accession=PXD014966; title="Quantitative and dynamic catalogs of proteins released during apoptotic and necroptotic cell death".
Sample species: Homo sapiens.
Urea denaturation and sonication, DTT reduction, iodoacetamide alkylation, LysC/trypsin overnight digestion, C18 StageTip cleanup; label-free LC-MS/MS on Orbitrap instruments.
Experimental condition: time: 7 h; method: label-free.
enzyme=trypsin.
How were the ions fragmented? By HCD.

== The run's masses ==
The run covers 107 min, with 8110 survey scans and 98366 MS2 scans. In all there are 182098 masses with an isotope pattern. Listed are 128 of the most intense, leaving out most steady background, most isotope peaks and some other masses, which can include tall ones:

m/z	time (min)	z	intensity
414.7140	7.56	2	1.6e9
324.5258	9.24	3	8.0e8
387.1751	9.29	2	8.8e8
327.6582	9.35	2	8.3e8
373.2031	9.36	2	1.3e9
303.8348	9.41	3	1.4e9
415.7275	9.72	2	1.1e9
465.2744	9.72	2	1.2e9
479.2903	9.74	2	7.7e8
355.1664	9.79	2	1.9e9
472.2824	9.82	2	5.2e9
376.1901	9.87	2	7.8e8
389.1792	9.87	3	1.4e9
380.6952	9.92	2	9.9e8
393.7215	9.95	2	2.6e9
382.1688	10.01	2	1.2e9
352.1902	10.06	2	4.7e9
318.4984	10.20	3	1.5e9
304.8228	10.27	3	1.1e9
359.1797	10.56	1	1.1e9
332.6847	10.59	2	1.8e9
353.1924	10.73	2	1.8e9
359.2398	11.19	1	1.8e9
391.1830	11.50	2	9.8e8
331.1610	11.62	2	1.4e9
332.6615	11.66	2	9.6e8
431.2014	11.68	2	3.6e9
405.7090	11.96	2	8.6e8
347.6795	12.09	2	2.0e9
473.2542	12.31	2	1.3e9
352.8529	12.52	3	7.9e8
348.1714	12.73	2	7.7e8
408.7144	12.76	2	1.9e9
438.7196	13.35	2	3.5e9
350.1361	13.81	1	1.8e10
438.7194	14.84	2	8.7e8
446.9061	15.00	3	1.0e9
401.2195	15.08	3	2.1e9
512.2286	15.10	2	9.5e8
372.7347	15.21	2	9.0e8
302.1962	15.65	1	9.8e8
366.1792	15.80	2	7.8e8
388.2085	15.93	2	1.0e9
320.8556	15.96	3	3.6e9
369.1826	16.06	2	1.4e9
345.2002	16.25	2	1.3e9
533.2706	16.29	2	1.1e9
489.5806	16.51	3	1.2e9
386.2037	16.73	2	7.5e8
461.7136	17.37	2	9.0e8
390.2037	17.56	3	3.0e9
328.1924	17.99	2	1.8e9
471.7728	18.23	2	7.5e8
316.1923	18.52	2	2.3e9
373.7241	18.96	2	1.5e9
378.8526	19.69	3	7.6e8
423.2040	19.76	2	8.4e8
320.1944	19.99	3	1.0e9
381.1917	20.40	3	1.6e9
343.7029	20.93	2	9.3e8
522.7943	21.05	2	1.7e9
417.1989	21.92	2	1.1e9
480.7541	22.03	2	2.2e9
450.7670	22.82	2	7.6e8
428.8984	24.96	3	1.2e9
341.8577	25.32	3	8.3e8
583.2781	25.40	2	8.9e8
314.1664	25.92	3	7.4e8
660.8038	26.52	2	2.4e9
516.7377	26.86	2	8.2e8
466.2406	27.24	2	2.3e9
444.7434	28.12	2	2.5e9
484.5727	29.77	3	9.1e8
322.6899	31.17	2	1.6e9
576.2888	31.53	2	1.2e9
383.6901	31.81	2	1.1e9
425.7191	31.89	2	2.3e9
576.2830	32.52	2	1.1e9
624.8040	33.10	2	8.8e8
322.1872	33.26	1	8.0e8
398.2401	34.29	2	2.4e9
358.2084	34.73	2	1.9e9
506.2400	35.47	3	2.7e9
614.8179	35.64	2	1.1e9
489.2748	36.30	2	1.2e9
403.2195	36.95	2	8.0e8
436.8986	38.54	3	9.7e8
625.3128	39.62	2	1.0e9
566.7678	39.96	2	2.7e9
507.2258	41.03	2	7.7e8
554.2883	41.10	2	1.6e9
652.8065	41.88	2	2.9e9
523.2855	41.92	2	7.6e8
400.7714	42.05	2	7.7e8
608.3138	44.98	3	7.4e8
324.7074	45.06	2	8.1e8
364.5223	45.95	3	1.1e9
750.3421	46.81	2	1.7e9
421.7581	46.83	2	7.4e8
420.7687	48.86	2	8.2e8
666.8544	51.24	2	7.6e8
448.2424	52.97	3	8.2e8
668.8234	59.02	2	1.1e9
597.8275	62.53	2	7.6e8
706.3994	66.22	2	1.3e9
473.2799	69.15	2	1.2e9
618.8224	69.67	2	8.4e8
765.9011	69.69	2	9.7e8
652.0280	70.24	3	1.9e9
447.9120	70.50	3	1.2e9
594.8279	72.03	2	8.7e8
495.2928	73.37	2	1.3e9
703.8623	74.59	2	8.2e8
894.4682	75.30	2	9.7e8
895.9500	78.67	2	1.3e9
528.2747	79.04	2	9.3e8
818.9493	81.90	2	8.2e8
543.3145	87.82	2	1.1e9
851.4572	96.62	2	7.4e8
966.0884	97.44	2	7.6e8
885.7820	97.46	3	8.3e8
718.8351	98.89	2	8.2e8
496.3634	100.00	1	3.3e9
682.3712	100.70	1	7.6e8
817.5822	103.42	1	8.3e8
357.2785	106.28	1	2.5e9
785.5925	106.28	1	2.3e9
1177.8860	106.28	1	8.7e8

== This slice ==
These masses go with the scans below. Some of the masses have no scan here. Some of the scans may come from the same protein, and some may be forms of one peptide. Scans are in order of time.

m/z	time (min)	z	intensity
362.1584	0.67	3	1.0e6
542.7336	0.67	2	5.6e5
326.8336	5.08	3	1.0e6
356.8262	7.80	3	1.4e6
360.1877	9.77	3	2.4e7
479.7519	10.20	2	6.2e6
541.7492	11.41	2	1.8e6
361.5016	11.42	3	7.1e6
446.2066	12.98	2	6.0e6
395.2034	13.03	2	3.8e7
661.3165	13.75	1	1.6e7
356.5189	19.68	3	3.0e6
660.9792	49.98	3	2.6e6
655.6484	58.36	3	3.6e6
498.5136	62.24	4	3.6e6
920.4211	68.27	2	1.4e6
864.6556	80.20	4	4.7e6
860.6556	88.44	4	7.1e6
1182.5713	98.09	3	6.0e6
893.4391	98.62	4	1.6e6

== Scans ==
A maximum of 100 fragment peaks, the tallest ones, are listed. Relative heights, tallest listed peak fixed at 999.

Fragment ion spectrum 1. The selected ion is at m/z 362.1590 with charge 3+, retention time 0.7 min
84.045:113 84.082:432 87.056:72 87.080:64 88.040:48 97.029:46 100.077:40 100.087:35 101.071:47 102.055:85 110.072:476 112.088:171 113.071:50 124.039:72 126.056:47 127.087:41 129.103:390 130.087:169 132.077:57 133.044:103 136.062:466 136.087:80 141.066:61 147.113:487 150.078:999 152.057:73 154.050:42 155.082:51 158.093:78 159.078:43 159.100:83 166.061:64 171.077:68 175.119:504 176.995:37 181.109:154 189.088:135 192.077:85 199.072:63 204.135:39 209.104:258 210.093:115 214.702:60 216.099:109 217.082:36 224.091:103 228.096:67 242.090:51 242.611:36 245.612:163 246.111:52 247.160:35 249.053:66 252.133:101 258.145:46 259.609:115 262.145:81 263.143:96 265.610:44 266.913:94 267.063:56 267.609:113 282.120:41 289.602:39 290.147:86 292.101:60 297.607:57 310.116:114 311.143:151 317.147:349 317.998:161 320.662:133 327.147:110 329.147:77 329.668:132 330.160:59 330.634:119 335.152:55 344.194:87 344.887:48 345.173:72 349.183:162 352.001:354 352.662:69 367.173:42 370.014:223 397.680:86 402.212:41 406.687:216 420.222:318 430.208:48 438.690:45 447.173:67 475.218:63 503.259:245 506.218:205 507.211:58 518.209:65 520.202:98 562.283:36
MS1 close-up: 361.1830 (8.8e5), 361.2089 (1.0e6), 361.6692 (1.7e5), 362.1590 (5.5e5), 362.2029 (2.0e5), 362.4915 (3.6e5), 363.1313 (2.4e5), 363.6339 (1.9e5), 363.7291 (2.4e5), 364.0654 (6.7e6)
Best candidate: AHGDHM(ox)ASSR [99%]
Source protein: Probable ATP-dependent RNA helicase DDX20 (DDX20, Q9UHI6)
Fragment matches: 88.04 = imm. D, 110.07 = imm. H, 112.09 = imm. R-NH3, 158.09 = y1-NH3, 175.12 = y1, 181.11 = a2, 209.10 = b2, 259.61 = b5 2+, 320.66 = y6-CH4SO 2+, 349.18 = y3, 352.66 = y6 2+, 402.21 = y4-H2O, 406.69 = y8-CH4SO 2+, 420.22 = y4, 438.69 = y8 2+, 475.22 = y9-CH4SO 2+, 503.26 = y5-CH4SO, 507.21 = y9 2+, 518.21 = b5

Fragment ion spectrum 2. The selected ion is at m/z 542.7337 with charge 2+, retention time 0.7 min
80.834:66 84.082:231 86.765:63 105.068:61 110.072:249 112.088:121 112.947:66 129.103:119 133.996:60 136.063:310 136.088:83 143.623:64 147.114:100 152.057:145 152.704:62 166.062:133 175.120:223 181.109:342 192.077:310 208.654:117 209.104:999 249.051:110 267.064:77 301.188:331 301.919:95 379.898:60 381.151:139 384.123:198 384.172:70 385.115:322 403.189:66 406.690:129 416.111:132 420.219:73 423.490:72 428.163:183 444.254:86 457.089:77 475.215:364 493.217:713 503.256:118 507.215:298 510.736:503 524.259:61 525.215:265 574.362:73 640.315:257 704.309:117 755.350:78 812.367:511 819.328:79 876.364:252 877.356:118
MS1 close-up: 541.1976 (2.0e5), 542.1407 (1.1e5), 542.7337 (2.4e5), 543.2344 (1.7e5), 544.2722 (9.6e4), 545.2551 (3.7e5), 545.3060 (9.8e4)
Same neutral mass as scan 1, in a different charge state and at about the same time. The peaks in common include that scan's b2, y1, y4 and y9 2+.
Best candidate: AHGDHM(ox)ASSR [99%]
Source protein: Probable ATP-dependent RNA helicase DDX20 (DDX20, Q9UHI6)
Fragment matches: 110.07 = imm. H, 112.09 = imm. R-NH3, 175.12 = y1, 181.11 = a2, 209.10 = b2, 381.15 = b4, 403.19 = y4-NH3, 420.22 = y4, 475.22 = y9-CH4SO 2+, 503.26 = y5-CH4SO, 507.22 = y9 2+, 510.74 = prec-CH4SO 2+, 640.32 = y6-CH4SO, 704.31 = y6, 812.37 = y8-CH4SO, 819.33 = y7, 876.36 = y8

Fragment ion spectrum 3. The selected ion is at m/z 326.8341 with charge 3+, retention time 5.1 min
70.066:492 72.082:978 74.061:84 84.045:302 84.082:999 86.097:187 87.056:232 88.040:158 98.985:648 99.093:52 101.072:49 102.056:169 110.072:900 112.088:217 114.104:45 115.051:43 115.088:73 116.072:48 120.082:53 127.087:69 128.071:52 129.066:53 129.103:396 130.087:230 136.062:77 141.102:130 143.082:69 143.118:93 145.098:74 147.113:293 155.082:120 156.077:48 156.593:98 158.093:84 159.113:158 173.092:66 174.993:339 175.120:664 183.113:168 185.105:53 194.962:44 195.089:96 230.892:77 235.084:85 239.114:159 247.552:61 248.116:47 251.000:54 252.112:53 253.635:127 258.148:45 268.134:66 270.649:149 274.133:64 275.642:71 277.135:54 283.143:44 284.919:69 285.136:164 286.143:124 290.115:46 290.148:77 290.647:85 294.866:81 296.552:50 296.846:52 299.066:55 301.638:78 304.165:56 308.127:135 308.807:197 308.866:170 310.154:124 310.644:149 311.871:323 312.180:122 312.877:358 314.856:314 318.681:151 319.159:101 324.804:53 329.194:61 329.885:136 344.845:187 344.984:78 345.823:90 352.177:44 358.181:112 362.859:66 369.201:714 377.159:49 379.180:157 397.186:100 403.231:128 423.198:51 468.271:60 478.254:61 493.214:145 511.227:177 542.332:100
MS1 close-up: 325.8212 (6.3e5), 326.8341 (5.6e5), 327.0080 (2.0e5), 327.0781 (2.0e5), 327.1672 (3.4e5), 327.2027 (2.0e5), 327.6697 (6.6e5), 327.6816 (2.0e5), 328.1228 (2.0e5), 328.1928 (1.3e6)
Best candidate: HTASNVGHR [99%]
Source protein: Cyclin-dependent kinase 4 inhibitor C (CDKN2C, P42773)
Fragment matches: 72.08 = imm. V, 74.06 = imm. T, 87.06 = imm. N, 110.07 = imm. H, 112.09 = imm. R-NH3, 156.59 = y2 2+, 158.09 = y1-NH3, 175.12 = y1, 185.11 = y3 2+, 239.11 = b2, 283.14 = y5-NH3 2+, 310.15 = b3, 312.18 = y2, 352.18 = y3-NH3, 369.20 = y3, 379.18 = b4-H2O, 397.19 = b4, 468.27 = y4, 493.21 = b5-H2O, 511.23 = b5

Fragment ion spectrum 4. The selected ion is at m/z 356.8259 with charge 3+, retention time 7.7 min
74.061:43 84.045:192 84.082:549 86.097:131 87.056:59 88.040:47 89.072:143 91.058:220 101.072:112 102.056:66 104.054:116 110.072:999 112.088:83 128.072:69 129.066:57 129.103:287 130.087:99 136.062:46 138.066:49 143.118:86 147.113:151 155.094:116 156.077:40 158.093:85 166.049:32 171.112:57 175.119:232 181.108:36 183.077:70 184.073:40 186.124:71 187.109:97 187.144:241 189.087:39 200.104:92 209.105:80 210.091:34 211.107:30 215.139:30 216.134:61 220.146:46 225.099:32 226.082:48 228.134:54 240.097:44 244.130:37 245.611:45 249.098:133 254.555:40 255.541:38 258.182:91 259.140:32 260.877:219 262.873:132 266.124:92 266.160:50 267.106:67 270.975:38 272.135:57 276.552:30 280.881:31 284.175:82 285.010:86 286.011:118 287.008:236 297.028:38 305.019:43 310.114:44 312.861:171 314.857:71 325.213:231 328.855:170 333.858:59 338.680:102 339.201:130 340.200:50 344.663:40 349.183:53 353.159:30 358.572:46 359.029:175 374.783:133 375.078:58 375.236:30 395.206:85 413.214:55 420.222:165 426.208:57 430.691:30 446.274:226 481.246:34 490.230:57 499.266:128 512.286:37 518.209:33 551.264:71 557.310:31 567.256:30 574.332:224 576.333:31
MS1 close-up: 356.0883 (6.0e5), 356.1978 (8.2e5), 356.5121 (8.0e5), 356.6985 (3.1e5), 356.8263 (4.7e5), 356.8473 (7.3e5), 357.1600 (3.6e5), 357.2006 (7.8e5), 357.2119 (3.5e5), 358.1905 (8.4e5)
Relative to scan 2, this peptide measures about 16.00 Da lighter. Shared peaks include scan 2's b2, y1 and y4.
Best candidate: AHGDHMASSR [99%]
Source protein: Probable ATP-dependent RNA helicase DDX20 (DDX20, Q9UHI6)
Fragment matches: 88.04 = imm. D, 104.05 = imm. M, 110.07 = imm. H, 112.09 = imm. R-NH3, 158.09 = y1-NH3, 175.12 = y1, 181.11 = a2, 209.11 = b2, 266.12 = b3, 310.11 = int(HGD), 344.66 = y6 2+, 349.18 = y3, 420.22 = y4, 430.69 = y8 2+, 518.21 = b5, 551.26 = y5

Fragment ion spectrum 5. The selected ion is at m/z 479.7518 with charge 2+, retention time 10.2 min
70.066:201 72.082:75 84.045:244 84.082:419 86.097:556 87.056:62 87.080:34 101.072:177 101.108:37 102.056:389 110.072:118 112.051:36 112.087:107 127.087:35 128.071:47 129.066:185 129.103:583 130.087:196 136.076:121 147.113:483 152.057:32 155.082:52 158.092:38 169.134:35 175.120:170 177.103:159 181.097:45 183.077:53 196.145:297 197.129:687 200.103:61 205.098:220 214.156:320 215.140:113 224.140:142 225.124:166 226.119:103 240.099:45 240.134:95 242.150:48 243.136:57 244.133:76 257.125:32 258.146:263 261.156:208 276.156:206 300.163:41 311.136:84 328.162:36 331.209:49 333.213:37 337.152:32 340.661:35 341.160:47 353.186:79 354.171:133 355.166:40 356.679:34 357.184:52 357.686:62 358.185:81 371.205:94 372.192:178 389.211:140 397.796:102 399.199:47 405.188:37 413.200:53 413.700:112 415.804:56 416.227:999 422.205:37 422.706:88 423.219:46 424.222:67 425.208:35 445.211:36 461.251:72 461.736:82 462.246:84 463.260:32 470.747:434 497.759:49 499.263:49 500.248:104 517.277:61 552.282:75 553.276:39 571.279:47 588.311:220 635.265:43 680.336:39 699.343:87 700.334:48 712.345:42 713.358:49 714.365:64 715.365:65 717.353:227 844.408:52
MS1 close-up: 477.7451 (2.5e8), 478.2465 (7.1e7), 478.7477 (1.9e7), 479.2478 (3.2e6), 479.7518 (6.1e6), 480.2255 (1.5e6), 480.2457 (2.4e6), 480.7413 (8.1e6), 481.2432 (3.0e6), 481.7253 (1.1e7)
Best candidate: QIEAQQNK [99%]
Source protein: RNA polymerase II-associated protein 3 (RPAP3, Q9H6T3)
Fragment matches: 84.05 = imm. E-H2O, 84.08 = imm. K-NH3, 86.10 = imm. L/I, 87.06 = imm. N, 101.07 = a1, 101.11 = imm. K, 102.06 = imm. E, 129.10 = y1-H2O, 130.09 = y1-NH3, 147.11 = y1, 214.16 = a2, 224.14 = b2-H2O, 225.12 = b2-NH3, 242.15 = b2, 244.13 = y2-NH3, 261.16 = y2, 328.16 = int(AQQ), 353.19 = b3-H2O, 354.17 = b3-NH3, 371.21 = y3-H2O, 372.19 = y3-NH3, 389.21 = y3, 424.22 = b4-H2O, 425.21 = b4-NH3, 470.75 = prec-H2O 2+, 499.26 = y4-H2O, 500.25 = y4-NH3, 517.28 = y4, 552.28 = b5-H2O, 571.28 = y5-NH3, 588.31 = y5, 680.34 = b6-H2O, 699.34 = y6-H2O, 700.33 = y6-NH3, 717.35 = y6

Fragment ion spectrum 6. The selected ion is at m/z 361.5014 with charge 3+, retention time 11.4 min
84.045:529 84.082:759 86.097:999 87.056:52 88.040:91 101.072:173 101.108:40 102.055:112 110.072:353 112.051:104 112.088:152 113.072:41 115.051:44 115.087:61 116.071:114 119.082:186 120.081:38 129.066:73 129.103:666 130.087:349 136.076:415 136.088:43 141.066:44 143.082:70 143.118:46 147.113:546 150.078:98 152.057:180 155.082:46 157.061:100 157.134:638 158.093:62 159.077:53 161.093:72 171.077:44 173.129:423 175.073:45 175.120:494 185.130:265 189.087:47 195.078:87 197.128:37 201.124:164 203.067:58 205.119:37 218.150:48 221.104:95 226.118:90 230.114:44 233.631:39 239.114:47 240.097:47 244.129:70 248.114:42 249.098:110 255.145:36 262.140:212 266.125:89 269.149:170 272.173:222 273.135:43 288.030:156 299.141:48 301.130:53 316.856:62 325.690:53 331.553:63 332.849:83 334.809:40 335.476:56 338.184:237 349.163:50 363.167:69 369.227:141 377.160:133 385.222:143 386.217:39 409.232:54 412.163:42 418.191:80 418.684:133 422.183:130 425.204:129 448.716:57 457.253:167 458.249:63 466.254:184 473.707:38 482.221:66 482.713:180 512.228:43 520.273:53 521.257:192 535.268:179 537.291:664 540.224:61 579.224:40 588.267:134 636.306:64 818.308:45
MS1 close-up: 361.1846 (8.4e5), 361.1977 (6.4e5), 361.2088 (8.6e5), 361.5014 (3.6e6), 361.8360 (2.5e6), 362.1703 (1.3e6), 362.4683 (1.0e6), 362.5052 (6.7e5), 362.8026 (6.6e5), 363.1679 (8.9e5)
Best candidate: TQQHYYDK [99%]
Source protein: Glycogen phosphorylase, liver form (PYGL, P06737)
Fragment matches: 84.05 = imm. Q-NH3, 84.08 = imm. K-NH3, 88.04 = imm. D, 101.07 = imm. Q, 101.11 = imm. K, 110.07 = imm. H, 129.10 = y1-H2O, 130.09 = y1-NH3, 136.08 = imm. Y, 147.11 = y1, 230.11 = b2, 239.11 = b4-H2O 2+, 244.13 = y2-H2O, 262.14 = y2, 363.17 = y5 2+, 418.19 = y6-H2O 2+, 418.68 = y6-NH3 2+, 425.20 = y3, 482.22 = y7-H2O 2+, 482.71 = y7-NH3 2+, 588.27 = y4

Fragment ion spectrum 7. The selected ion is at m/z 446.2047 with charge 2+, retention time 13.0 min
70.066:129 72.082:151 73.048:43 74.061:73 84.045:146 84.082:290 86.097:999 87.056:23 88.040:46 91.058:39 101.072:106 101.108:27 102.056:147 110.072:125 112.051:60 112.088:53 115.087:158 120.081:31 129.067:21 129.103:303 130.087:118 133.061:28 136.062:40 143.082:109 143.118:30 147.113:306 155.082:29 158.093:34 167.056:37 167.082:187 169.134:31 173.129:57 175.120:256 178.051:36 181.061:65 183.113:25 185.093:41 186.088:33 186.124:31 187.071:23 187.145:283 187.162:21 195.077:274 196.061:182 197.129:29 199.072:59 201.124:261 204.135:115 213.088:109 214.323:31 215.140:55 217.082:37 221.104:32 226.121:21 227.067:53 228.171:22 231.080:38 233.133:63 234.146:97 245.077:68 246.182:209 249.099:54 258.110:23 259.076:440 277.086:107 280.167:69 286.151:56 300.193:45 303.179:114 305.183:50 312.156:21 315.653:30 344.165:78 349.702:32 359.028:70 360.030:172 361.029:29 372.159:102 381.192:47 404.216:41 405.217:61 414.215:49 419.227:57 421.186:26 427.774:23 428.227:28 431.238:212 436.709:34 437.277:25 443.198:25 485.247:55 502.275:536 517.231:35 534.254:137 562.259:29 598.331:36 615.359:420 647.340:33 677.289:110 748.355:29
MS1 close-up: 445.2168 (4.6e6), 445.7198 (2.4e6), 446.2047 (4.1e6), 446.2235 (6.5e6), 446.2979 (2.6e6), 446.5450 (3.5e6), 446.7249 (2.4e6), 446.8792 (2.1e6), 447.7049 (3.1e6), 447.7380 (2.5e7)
Best candidate: EDLDNASK [99%]
Source protein: Tensin-3 (TNS3, Q68CZ2)
Fragment matches: 84.05 = imm. E-H2O, 84.08 = imm. K-NH3, 86.10 = imm. L/I, 87.06 = imm. N, 88.04 = imm. D, 101.11 = imm. K, 102.06 = a1, 129.10 = y1-H2O, 130.09 = y1-NH3, 147.11 = y1, 217.08 = a2, 227.07 = b2-H2O, 234.15 = y2, 245.08 = b2, 305.18 = y3, 419.23 = y4, 517.23 = y5-NH3, 534.25 = y5, 647.34 = y6

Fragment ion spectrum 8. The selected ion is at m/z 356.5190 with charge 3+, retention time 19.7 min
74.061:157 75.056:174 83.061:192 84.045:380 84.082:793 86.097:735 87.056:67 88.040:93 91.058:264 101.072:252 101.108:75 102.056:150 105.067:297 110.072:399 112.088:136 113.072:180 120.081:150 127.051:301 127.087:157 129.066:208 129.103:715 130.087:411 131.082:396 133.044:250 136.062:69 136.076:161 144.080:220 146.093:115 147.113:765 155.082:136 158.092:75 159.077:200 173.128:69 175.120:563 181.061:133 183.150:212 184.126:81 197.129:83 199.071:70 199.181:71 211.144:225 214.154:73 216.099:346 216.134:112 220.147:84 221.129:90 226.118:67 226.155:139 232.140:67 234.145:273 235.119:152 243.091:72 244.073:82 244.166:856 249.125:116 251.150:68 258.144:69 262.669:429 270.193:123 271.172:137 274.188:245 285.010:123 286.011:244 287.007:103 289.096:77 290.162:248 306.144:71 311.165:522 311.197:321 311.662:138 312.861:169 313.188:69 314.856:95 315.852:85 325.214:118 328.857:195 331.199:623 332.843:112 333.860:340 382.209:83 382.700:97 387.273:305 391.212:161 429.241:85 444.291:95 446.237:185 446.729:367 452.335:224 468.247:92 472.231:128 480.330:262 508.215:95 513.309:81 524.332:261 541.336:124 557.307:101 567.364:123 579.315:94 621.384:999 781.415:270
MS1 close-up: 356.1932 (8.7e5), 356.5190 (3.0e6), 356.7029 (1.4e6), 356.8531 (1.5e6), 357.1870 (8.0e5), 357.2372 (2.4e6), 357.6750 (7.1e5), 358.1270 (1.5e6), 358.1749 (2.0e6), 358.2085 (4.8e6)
Best candidate: ASQC(cam)PHIVR [99%]
Source protein: MAP kinase-activated protein kinase 2 (MAPKAPK2, P49137)
Fragment matches: 84.05 = imm. Q-NH3, 86.10 = imm. L/I, 101.07 = imm. Q, 110.07 = imm. H, 112.09 = imm. R-NH3, 131.08 = a2, 133.04 = imm. C(cam), 158.09 = y1-NH3, 159.08 = b2, 175.12 = y1, 262.67 = y4 2+, 274.19 = y2, 311.20 = y5 2+, 332.84 = y8 3+, 382.70 = y6-NH3 2+, 387.27 = y3, 391.21 = y6 2+, 446.73 = y7-NH3 2+, 524.33 = y4, 621.38 = y5, 781.42 = y6

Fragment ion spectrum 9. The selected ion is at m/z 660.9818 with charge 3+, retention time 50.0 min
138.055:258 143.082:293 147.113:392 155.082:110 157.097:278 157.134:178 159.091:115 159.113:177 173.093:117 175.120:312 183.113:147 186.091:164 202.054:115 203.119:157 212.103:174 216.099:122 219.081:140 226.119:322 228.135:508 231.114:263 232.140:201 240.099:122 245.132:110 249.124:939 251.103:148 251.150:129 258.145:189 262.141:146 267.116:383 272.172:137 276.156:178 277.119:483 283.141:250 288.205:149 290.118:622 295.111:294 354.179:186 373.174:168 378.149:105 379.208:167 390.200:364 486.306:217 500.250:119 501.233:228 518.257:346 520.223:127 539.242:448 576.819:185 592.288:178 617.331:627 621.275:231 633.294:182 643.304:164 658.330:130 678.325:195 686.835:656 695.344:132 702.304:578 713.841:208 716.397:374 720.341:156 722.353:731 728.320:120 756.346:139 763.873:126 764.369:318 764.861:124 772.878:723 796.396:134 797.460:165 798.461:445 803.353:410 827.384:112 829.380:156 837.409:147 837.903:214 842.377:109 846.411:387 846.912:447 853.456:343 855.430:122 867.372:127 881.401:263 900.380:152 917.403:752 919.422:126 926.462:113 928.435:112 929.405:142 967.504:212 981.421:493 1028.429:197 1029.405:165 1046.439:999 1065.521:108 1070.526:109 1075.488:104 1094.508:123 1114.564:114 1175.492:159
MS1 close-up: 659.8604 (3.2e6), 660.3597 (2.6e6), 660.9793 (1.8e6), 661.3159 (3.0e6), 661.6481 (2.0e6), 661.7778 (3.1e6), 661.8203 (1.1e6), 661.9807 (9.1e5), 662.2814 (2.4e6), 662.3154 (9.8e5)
Best candidate: AAM(ox)FTAGSNFNHVVQNEK [99%]
Source protein: Protein-S-isoprenylcysteine O-methyltransferase (ICMT, O60725)
Fragment matches: 143.08 = b2, 147.11 = y1, 216.10 = int(AGS), 226.12 = b3-CH4SO, 258.15 = y2-H2O, 276.16 = y2, 290.12 = b3, 373.17 = y3-NH3, 390.20 = y3, 500.25 = y4-H2O, 501.23 = y4-NH3, 518.26 = y4, 520.22 = b5-H2O, 617.33 = y5, 658.33 = y11 2+, 678.33 = y12-NH3 2+, 686.84 = y12 2+, 713.84 = y13-NH3 2+, 716.40 = y6, 722.35 = y13 2+, 763.87 = y14-H2O 2+, 764.37 = y14-NH3 2+, 772.88 = y14 2+, 837.41 = y15-H2O 2+, 837.90 = y15-NH3 2+, 846.41 = y15 2+, 846.91 = y15 2+ isotope, 853.46 = y7, 867.37 = b9, 967.50 = y8, 1114.56 = y9
Probable co-eluting peptide: FEENTYC(cam)FGR (2+), giving 175.12 = y1, 232.14 = y2, 277.12 = b2, 379.21 = y3, 539.24 = y4, 702.30 = y5, 803.35 = y6, 1046.44 = y8

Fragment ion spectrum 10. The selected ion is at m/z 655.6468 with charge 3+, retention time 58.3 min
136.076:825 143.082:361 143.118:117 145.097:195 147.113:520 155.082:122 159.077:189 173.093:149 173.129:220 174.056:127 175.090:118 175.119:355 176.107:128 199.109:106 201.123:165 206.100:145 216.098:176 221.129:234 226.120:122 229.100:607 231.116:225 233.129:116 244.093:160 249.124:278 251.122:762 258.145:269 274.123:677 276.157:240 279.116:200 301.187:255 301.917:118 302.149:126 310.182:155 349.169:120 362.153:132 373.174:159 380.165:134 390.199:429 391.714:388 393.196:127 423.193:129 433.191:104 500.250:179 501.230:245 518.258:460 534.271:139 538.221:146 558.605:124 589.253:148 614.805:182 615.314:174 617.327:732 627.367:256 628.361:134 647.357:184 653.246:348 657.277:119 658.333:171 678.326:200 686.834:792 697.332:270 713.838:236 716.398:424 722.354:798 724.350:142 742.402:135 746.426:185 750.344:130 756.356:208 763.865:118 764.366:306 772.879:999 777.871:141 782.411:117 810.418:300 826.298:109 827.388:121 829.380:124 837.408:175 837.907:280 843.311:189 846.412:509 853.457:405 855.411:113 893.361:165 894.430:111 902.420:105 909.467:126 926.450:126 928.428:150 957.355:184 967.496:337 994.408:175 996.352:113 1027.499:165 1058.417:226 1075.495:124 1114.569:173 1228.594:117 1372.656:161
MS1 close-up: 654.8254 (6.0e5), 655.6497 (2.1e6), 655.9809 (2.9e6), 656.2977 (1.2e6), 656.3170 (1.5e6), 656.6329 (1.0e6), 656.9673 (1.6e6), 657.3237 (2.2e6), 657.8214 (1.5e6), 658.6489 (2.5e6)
Against scan 9, the neutral mass is about 16.01 Da lighter. Shared peaks include scan 9's y7, y8, y9, y11 2+, y12 2+, y13 2+, y14 2+ and y15 2+.
Best candidate: AAMFTAGSNFNHVVQNEK [99%]
Source protein: Protein-S-isoprenylcysteine O-methyltransferase (ICMT, O60725)
Fragment matches: 143.08 = b2, 145.10 = int(TA-CO), 147.11 = y1, 155.08 = int(TA-H2O), 173.09 = int(TA), 216.10 = int(AGS), 221.13 = int(FT-CO), 244.09 = int(NE), 249.12 = int(FT), 251.12 = y4-NH3 2+, 258.15 = y2-H2O, 274.12 = b3, 276.16 = y2, 279.12 = int(MF), 362.15 = int(MFT-H2O), 373.17 = y3-NH3, 380.17 = int(MFT), 390.20 = y3, 500.25 = y4-H2O, 501.23 = y4-NH3, 518.26 = y4, 614.81 = y10 2+, 617.33 = y5, 658.33 = y11 2+, 678.33 = y12-NH3 2+, 686.83 = y12 2+, 713.84 = y13-NH3 2+, 716.40 = y6, 722.35 = y13 2+, 724.35 = b14 2+, 763.87 = y14-H2O 2+, 764.37 = y14-NH3 2+, 772.88 = y14 2+, 837.41 = y15-H2O 2+, 837.91 = y15-NH3 2+, 846.41 = y15 2+, 853.46 = y7, 967.50 = y8, 1114.57 = y9, 1228.59 = y10, 1372.66 = y12

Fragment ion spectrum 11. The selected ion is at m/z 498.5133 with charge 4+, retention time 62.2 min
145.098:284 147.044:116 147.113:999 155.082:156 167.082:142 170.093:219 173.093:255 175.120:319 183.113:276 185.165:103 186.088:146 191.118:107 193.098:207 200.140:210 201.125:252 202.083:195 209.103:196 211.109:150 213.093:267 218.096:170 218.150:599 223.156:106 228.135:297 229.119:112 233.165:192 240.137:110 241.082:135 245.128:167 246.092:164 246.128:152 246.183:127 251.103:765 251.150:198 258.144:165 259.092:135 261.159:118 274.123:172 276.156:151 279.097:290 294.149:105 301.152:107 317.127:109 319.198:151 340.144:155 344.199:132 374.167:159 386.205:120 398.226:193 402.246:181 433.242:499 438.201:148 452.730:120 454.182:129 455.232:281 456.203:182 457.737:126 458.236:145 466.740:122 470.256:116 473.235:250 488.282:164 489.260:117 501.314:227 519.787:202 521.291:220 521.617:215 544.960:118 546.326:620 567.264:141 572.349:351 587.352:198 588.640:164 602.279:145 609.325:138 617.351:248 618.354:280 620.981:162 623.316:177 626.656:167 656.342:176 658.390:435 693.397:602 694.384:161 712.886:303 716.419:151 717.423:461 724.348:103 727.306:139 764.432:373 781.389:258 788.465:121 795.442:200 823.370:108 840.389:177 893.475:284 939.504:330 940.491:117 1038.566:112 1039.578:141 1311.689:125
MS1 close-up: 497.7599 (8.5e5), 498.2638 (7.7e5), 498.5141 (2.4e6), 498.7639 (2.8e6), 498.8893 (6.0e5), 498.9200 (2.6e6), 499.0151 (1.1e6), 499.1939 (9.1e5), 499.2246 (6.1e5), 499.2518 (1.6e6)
Best candidate: INMAHLC(cam)IVGSHAVNGVAK [99%]
Source protein: Glycogen phosphorylase, liver form (PYGL, P06737)
Fragment matches: 147.11 = y1, 200.14 = a2, 201.13 = y2-NH3, 211.11 = b2-NH3, 218.15 = y2, 228.14 = b2, 317.13 = int(NMA), 340.14 = int(MAH), 398.23 = y8 2+, 470.26 = y10 2+, 488.28 = y5, 519.79 = y11 2+, 521.29 = y15 3+, 544.96 = y16 3+, 567.26 = b5, 587.35 = y6, 588.64 = y17 3+, 626.66 = y18 3+, 656.34 = y13 2+, 658.39 = y7, 712.89 = y14 2+, 795.44 = y8, 823.37 = b7-NH3, 840.39 = b7, 939.50 = y10, 1038.57 = y11, 1039.58 = y11 isotope, 1311.69 = y13
Probable co-eluting peptide: TASNVEEAFINTAK (3+), giving 173.09 = b2, 319.20 = y3, 374.17 = b4, 433.24 = y4, 473.24 = b5, 546.33 = y5, 602.28 = b6, 693.40 = y6, 764.43 = y7, 893.48 = y8

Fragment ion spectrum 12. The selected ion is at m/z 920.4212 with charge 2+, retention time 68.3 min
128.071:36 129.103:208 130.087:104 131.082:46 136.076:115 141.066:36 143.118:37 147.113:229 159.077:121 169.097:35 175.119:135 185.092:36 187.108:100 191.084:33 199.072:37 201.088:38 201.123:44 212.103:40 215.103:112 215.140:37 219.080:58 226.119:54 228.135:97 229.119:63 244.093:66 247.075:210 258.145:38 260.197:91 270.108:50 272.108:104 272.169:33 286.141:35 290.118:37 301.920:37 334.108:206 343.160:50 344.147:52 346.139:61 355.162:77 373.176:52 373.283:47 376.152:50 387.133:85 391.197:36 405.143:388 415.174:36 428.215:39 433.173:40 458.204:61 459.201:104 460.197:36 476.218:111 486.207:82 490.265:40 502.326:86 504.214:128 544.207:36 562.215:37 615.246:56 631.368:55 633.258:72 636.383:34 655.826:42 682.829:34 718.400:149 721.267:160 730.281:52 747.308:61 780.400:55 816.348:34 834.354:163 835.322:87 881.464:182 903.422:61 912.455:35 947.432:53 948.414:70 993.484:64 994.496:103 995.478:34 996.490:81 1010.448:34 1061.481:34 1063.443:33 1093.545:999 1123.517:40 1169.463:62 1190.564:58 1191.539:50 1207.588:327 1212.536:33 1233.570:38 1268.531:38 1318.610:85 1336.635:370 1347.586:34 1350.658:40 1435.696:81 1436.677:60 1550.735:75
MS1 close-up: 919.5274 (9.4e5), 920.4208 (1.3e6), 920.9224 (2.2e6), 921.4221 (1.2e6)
Best candidate: ASMDVENPDYSEEILK [99%]
Source protein: U3 small nucleolar RNA-associated protein 6 homolog (UTP6, Q9NYH9)
Fragment matches: 129.10 = y1-H2O, 130.09 = y1-NH3, 131.08 = a2, 136.08 = imm. Y, 141.07 = b2-H2O, 147.11 = y1, 159.08 = b2, 187.11 = int(DV-CO), 191.08 = int(SM-CO), 201.12 = int(VE-CO), 212.10 = int(NP), 215.10 = int(DV), 219.08 = int(SM), 229.12 = int(VE), 244.09 = int(EN), 247.08 = int(MD), 260.20 = y2, 272.11 = b3-H2O, 290.12 = b3, 334.11 = int(SMD), 343.16 = int(VEN), 344.15 = int(DVE), 373.28 = y3, 376.15 = int(PDY), 387.13 = b4-H2O, 405.14 = b4, 433.17 = int(SMDV), 476.22 = a5, 486.21 = b5-H2O, 502.33 = y4, 504.21 = b5, 615.25 = b6-H2O, 631.37 = y5, 633.26 = b6, 718.40 = y6, 721.27 = int(PDYSEE), 730.28 = b7-NH3, 747.31 = b7, 881.46 = y7, 996.49 = y8, 1093.55 = y9, 1190.56 = y10-NH3, 1207.59 = y10, 1318.61 = y11-H2O, 1336.64 = y11, 1435.70 = y12, 1550.74 = y13

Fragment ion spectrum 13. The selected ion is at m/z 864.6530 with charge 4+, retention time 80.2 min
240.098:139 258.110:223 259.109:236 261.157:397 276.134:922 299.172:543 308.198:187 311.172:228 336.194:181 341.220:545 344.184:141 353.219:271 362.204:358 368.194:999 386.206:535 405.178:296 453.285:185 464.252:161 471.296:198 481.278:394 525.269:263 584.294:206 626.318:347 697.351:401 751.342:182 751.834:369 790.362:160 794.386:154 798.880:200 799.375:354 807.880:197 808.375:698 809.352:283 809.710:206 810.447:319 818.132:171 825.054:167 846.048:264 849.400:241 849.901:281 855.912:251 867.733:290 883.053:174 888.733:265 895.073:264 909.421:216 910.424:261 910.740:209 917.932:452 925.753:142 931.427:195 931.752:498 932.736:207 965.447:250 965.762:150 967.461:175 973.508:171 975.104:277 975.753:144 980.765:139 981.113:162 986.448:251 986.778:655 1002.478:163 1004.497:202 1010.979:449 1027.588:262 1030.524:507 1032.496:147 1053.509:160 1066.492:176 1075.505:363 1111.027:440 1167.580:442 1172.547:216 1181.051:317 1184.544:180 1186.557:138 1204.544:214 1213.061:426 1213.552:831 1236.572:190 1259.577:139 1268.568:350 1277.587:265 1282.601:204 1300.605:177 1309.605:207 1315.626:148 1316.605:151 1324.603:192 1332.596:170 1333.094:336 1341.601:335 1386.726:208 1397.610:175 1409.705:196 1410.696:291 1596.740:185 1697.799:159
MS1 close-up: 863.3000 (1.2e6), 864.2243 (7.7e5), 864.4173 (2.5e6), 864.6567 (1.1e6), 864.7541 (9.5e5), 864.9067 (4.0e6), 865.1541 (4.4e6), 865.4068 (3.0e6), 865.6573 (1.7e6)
Best candidate: GLQSIFQEQGM(ox)AESVHTWQDHGYLATYTNK [99%]
Source protein: Spermine synthase (SMS, P52788)
Fragment matches: 240.10 = int(QE-H2O), 258.11 = int(QE), 261.16 = y2, 276.13 = int(FQ), 299.17 = b3, 362.20 = y3, 368.19 = b4-H2O, 386.21 = b4, 405.18 = int(FQE), 481.28 = b5-H2O, 525.27 = y4, 584.29 = y10 2+, 626.32 = y5, 697.35 = y6, 790.36 = y13-NH3 2+, 798.88 = y13 2+, 799.38 = y13 2+ isotope, 810.45 = y7, 849.40 = y14 2+, 849.90 = y14 2+ isotope, 909.42 = y15-NH3 2+, 917.93 = y15 2+, 967.46 = y16 2+, 973.51 = y8, 986.45 = y25 3+, 986.78 = y25 3+ isotope, 1002.48 = y17-NH3 2+, 1010.98 = y17 2+, 1030.52 = y9, 1066.49 = y18-H2O 2+, 1075.51 = y18 2+, 1111.03 = y19 2+, 1167.58 = y10, 1181.05 = y21-CH4SO 2+, 1184.54 = y20 2+, 1204.54 = b21-H2O 2+, 1213.06 = y21 2+, 1213.55 = b21 2+, 1268.57 = y22-NH3 2+, 1282.60 = y11, 1309.61 = y23-CH4SO 2+, 1332.60 = y23-H2O 2+, 1333.09 = y23-NH3 2+, 1341.60 = y23 2+, 1596.74 = y13, 1697.80 = y14

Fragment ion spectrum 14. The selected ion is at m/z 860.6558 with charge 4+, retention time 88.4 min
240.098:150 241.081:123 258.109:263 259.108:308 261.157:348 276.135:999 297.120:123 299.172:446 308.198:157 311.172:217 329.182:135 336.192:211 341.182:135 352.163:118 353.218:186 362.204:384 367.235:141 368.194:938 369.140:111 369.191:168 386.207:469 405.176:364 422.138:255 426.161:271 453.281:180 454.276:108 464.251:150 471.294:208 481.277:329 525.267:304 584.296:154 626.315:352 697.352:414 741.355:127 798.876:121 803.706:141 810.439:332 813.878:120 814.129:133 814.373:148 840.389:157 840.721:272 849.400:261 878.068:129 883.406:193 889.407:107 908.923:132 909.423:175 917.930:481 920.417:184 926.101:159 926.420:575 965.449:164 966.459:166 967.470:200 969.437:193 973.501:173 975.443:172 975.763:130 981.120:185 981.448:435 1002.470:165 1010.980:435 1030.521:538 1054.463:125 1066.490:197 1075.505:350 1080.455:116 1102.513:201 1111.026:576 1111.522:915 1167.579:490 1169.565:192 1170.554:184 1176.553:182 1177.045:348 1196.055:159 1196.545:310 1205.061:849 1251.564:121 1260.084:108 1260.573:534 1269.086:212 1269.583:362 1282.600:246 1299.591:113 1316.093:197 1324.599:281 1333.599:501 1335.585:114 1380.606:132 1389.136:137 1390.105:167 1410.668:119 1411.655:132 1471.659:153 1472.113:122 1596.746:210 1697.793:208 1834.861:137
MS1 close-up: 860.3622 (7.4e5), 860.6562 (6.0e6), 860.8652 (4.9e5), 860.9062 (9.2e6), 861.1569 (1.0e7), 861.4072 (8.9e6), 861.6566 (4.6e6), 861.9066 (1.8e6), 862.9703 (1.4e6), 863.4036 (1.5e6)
Relative to scan 13, this peptide measures about 15.99 Da lighter. Shared peaks include scan 13's y13 2+, y14, y14 2+, y15 2+, y16 2+, y17 2+, y18 2+ and y19 2+. Shifted by that mass, divided by the ion's charge: that scan's y20 2+ to 1176.55, y21 2+ to 1205.06, y23 2+ to 1333.60, y25 3+ to 981.12.
Best candidate: GLQSIFQEQGMAESVHTWQDHGYLATYTNK [99%]
Source protein: Spermine synthase (SMS, P52788)
Fragment matches: 240.10 = int(QE-H2O), 258.11 = int(QE), 261.16 = y2, 276.14 = int(FQ), 299.17 = b3, 311.17 = int(LQS-H2O), 329.18 = int(LQS), 362.20 = y3, 368.19 = b4-H2O, 386.21 = b4, 405.18 = int(FQE), 481.28 = b5-H2O, 525.27 = y4, 584.30 = y10 2+, 626.32 = y5, 697.35 = y6, 798.88 = y13 2+, 803.71 = y21 3+, 810.44 = y7, 840.39 = y14-H2O 2+, 849.40 = y14 2+, 889.41 = y23 3+, 908.92 = y15-H2O 2+, 909.42 = y15-NH3 2+, 917.93 = y15 2+, 967.47 = y16 2+, 973.50 = y8, 981.12 = y25 3+, 981.45 = y25 3+ isotope, 1002.47 = y17-NH3 2+, 1010.98 = y17 2+, 1030.52 = y9, 1066.49 = y18-H2O 2+, 1075.51 = y18 2+, 1102.51 = y19-NH3 2+, 1111.03 = y19 2+, 1111.52 = y19 2+ isotope, 1167.58 = y10, 1176.55 = y20 2+, 1177.05 = y20 2+ isotope, 1196.06 = y21-H2O 2+, 1196.55 = b21-H2O 2+, 1205.06 = y21 2+, 1260.08 = y22-H2O 2+, 1260.57 = y22-NH3 2+, 1269.09 = y22 2+, 1269.58 = y22 2+ isotope, 1282.60 = y11, 1324.60 = y23-H2O 2+, 1333.60 = y23 2+, 1389.14 = y24-NH3 2+, 1410.67 = y12, 1596.75 = y13, 1697.79 = y14, 1834.86 = y15

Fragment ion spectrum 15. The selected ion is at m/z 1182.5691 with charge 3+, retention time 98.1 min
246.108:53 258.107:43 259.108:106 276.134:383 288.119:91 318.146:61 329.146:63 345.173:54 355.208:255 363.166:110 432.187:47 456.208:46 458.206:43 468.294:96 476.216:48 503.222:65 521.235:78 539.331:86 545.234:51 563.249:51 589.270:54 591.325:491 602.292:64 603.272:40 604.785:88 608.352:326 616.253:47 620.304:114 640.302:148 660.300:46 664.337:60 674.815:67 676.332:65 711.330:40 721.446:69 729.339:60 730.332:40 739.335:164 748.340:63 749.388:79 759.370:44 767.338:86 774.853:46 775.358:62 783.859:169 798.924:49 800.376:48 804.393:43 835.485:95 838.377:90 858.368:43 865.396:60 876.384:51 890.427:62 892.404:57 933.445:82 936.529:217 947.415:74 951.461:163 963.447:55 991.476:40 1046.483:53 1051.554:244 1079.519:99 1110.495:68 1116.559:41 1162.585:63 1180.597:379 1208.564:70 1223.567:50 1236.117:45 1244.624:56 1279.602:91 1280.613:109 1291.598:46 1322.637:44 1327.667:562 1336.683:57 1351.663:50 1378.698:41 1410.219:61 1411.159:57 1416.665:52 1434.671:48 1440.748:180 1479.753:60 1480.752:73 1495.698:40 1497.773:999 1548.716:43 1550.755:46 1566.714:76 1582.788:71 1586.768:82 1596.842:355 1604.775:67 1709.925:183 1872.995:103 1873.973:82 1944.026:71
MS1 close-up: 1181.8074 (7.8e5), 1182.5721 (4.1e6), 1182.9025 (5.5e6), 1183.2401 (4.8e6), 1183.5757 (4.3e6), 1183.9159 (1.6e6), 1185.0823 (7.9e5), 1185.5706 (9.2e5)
Best candidate: unassigned

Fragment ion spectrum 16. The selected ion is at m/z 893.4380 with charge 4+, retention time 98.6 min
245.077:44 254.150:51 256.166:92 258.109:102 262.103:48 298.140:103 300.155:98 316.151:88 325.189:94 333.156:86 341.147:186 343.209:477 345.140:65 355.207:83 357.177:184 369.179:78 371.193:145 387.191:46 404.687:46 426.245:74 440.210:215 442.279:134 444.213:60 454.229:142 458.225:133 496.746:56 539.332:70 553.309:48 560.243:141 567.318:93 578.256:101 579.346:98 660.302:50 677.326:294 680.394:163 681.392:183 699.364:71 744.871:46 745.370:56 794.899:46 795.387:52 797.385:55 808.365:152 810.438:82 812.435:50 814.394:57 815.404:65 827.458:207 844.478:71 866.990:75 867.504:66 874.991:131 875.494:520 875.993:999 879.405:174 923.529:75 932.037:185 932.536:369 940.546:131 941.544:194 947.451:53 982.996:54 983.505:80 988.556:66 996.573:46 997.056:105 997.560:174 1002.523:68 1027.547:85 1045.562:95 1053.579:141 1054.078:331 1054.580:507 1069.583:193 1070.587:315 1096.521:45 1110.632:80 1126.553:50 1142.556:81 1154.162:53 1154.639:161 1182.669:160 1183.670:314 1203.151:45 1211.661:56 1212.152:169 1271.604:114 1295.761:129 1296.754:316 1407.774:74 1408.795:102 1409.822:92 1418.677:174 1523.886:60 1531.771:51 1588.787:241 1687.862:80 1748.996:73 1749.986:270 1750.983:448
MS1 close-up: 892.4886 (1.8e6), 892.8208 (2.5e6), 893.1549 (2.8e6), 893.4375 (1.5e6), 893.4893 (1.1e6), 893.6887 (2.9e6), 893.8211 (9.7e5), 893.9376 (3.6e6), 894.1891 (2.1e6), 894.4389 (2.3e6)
Best candidate: (cam)-FQSSAVMALQEASEAYLVGLFEDTNLC(cam)AIHAK [70%]
Source protein: Histone H3.2 (H3C15, Q71DI3), if the peptide is right
Fragment matches: 333.16 = b2, 355.21 = y3, 539.33 = y5, 560.24 = b5-H2O, 578.26 = b5, 660.30 = b6-NH3, 677.33 = b6, 699.36 = y6, 794.90 = y14 2+, 808.37 = b7, 812.44 = y7, 879.41 = b8, 1027.55 = y9, 1142.56 = y10, 1271.60 = y11, 1418.68 = y12, 1531.77 = y13, 1588.79 = y14, 1687.86 = y15

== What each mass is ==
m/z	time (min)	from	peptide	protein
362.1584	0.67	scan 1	AHGDHM(ox)ASSR	DDX20
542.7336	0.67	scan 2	AHGDHM(ox)ASSR	DDX20
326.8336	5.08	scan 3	HTASNVGHR	CDKN2C
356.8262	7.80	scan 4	AHGDHMASSR	DDX20
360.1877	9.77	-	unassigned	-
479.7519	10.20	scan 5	QIEAQQNK	RPAP3
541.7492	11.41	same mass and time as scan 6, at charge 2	TQQHYYDK	PYGL
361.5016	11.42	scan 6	TQQHYYDK	PYGL
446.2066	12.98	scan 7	EDLDNASK	TNS3
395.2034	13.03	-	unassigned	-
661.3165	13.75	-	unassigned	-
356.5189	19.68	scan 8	ASQC(cam)PHIVR	MAPKAPK2
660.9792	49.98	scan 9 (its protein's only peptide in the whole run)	AAM(ox)FTAGSNFNHVVQNEK	ICMT (rests on one peptide)
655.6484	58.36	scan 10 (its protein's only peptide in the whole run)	AAMFTAGSNFNHVVQNEK	ICMT (rests on one peptide)
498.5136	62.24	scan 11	INMAHLC(cam)IVGSHAVNGVAK	PYGL
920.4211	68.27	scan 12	ASMDVENPDYSEEILK	UTP6
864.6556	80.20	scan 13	GLQSIFQEQGM(ox)AESVHTWQDHGYLATYTNK	SMS
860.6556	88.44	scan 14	GLQSIFQEQGMAESVHTWQDHGYLATYTNK	SMS
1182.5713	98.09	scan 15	unassigned	-
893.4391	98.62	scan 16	(cam)-FQSSAVMALQEASEAYLVGLFEDTNLC(cam)AIHAK (uncertain)	H3C15, if the peptide is right

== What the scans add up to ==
- Scans 6 and 11: 2 peptides of Glycogen phosphorylase, liver form (PYGL, P06737). These scans cover residues 71-78 and 440-458 of its 847 residues.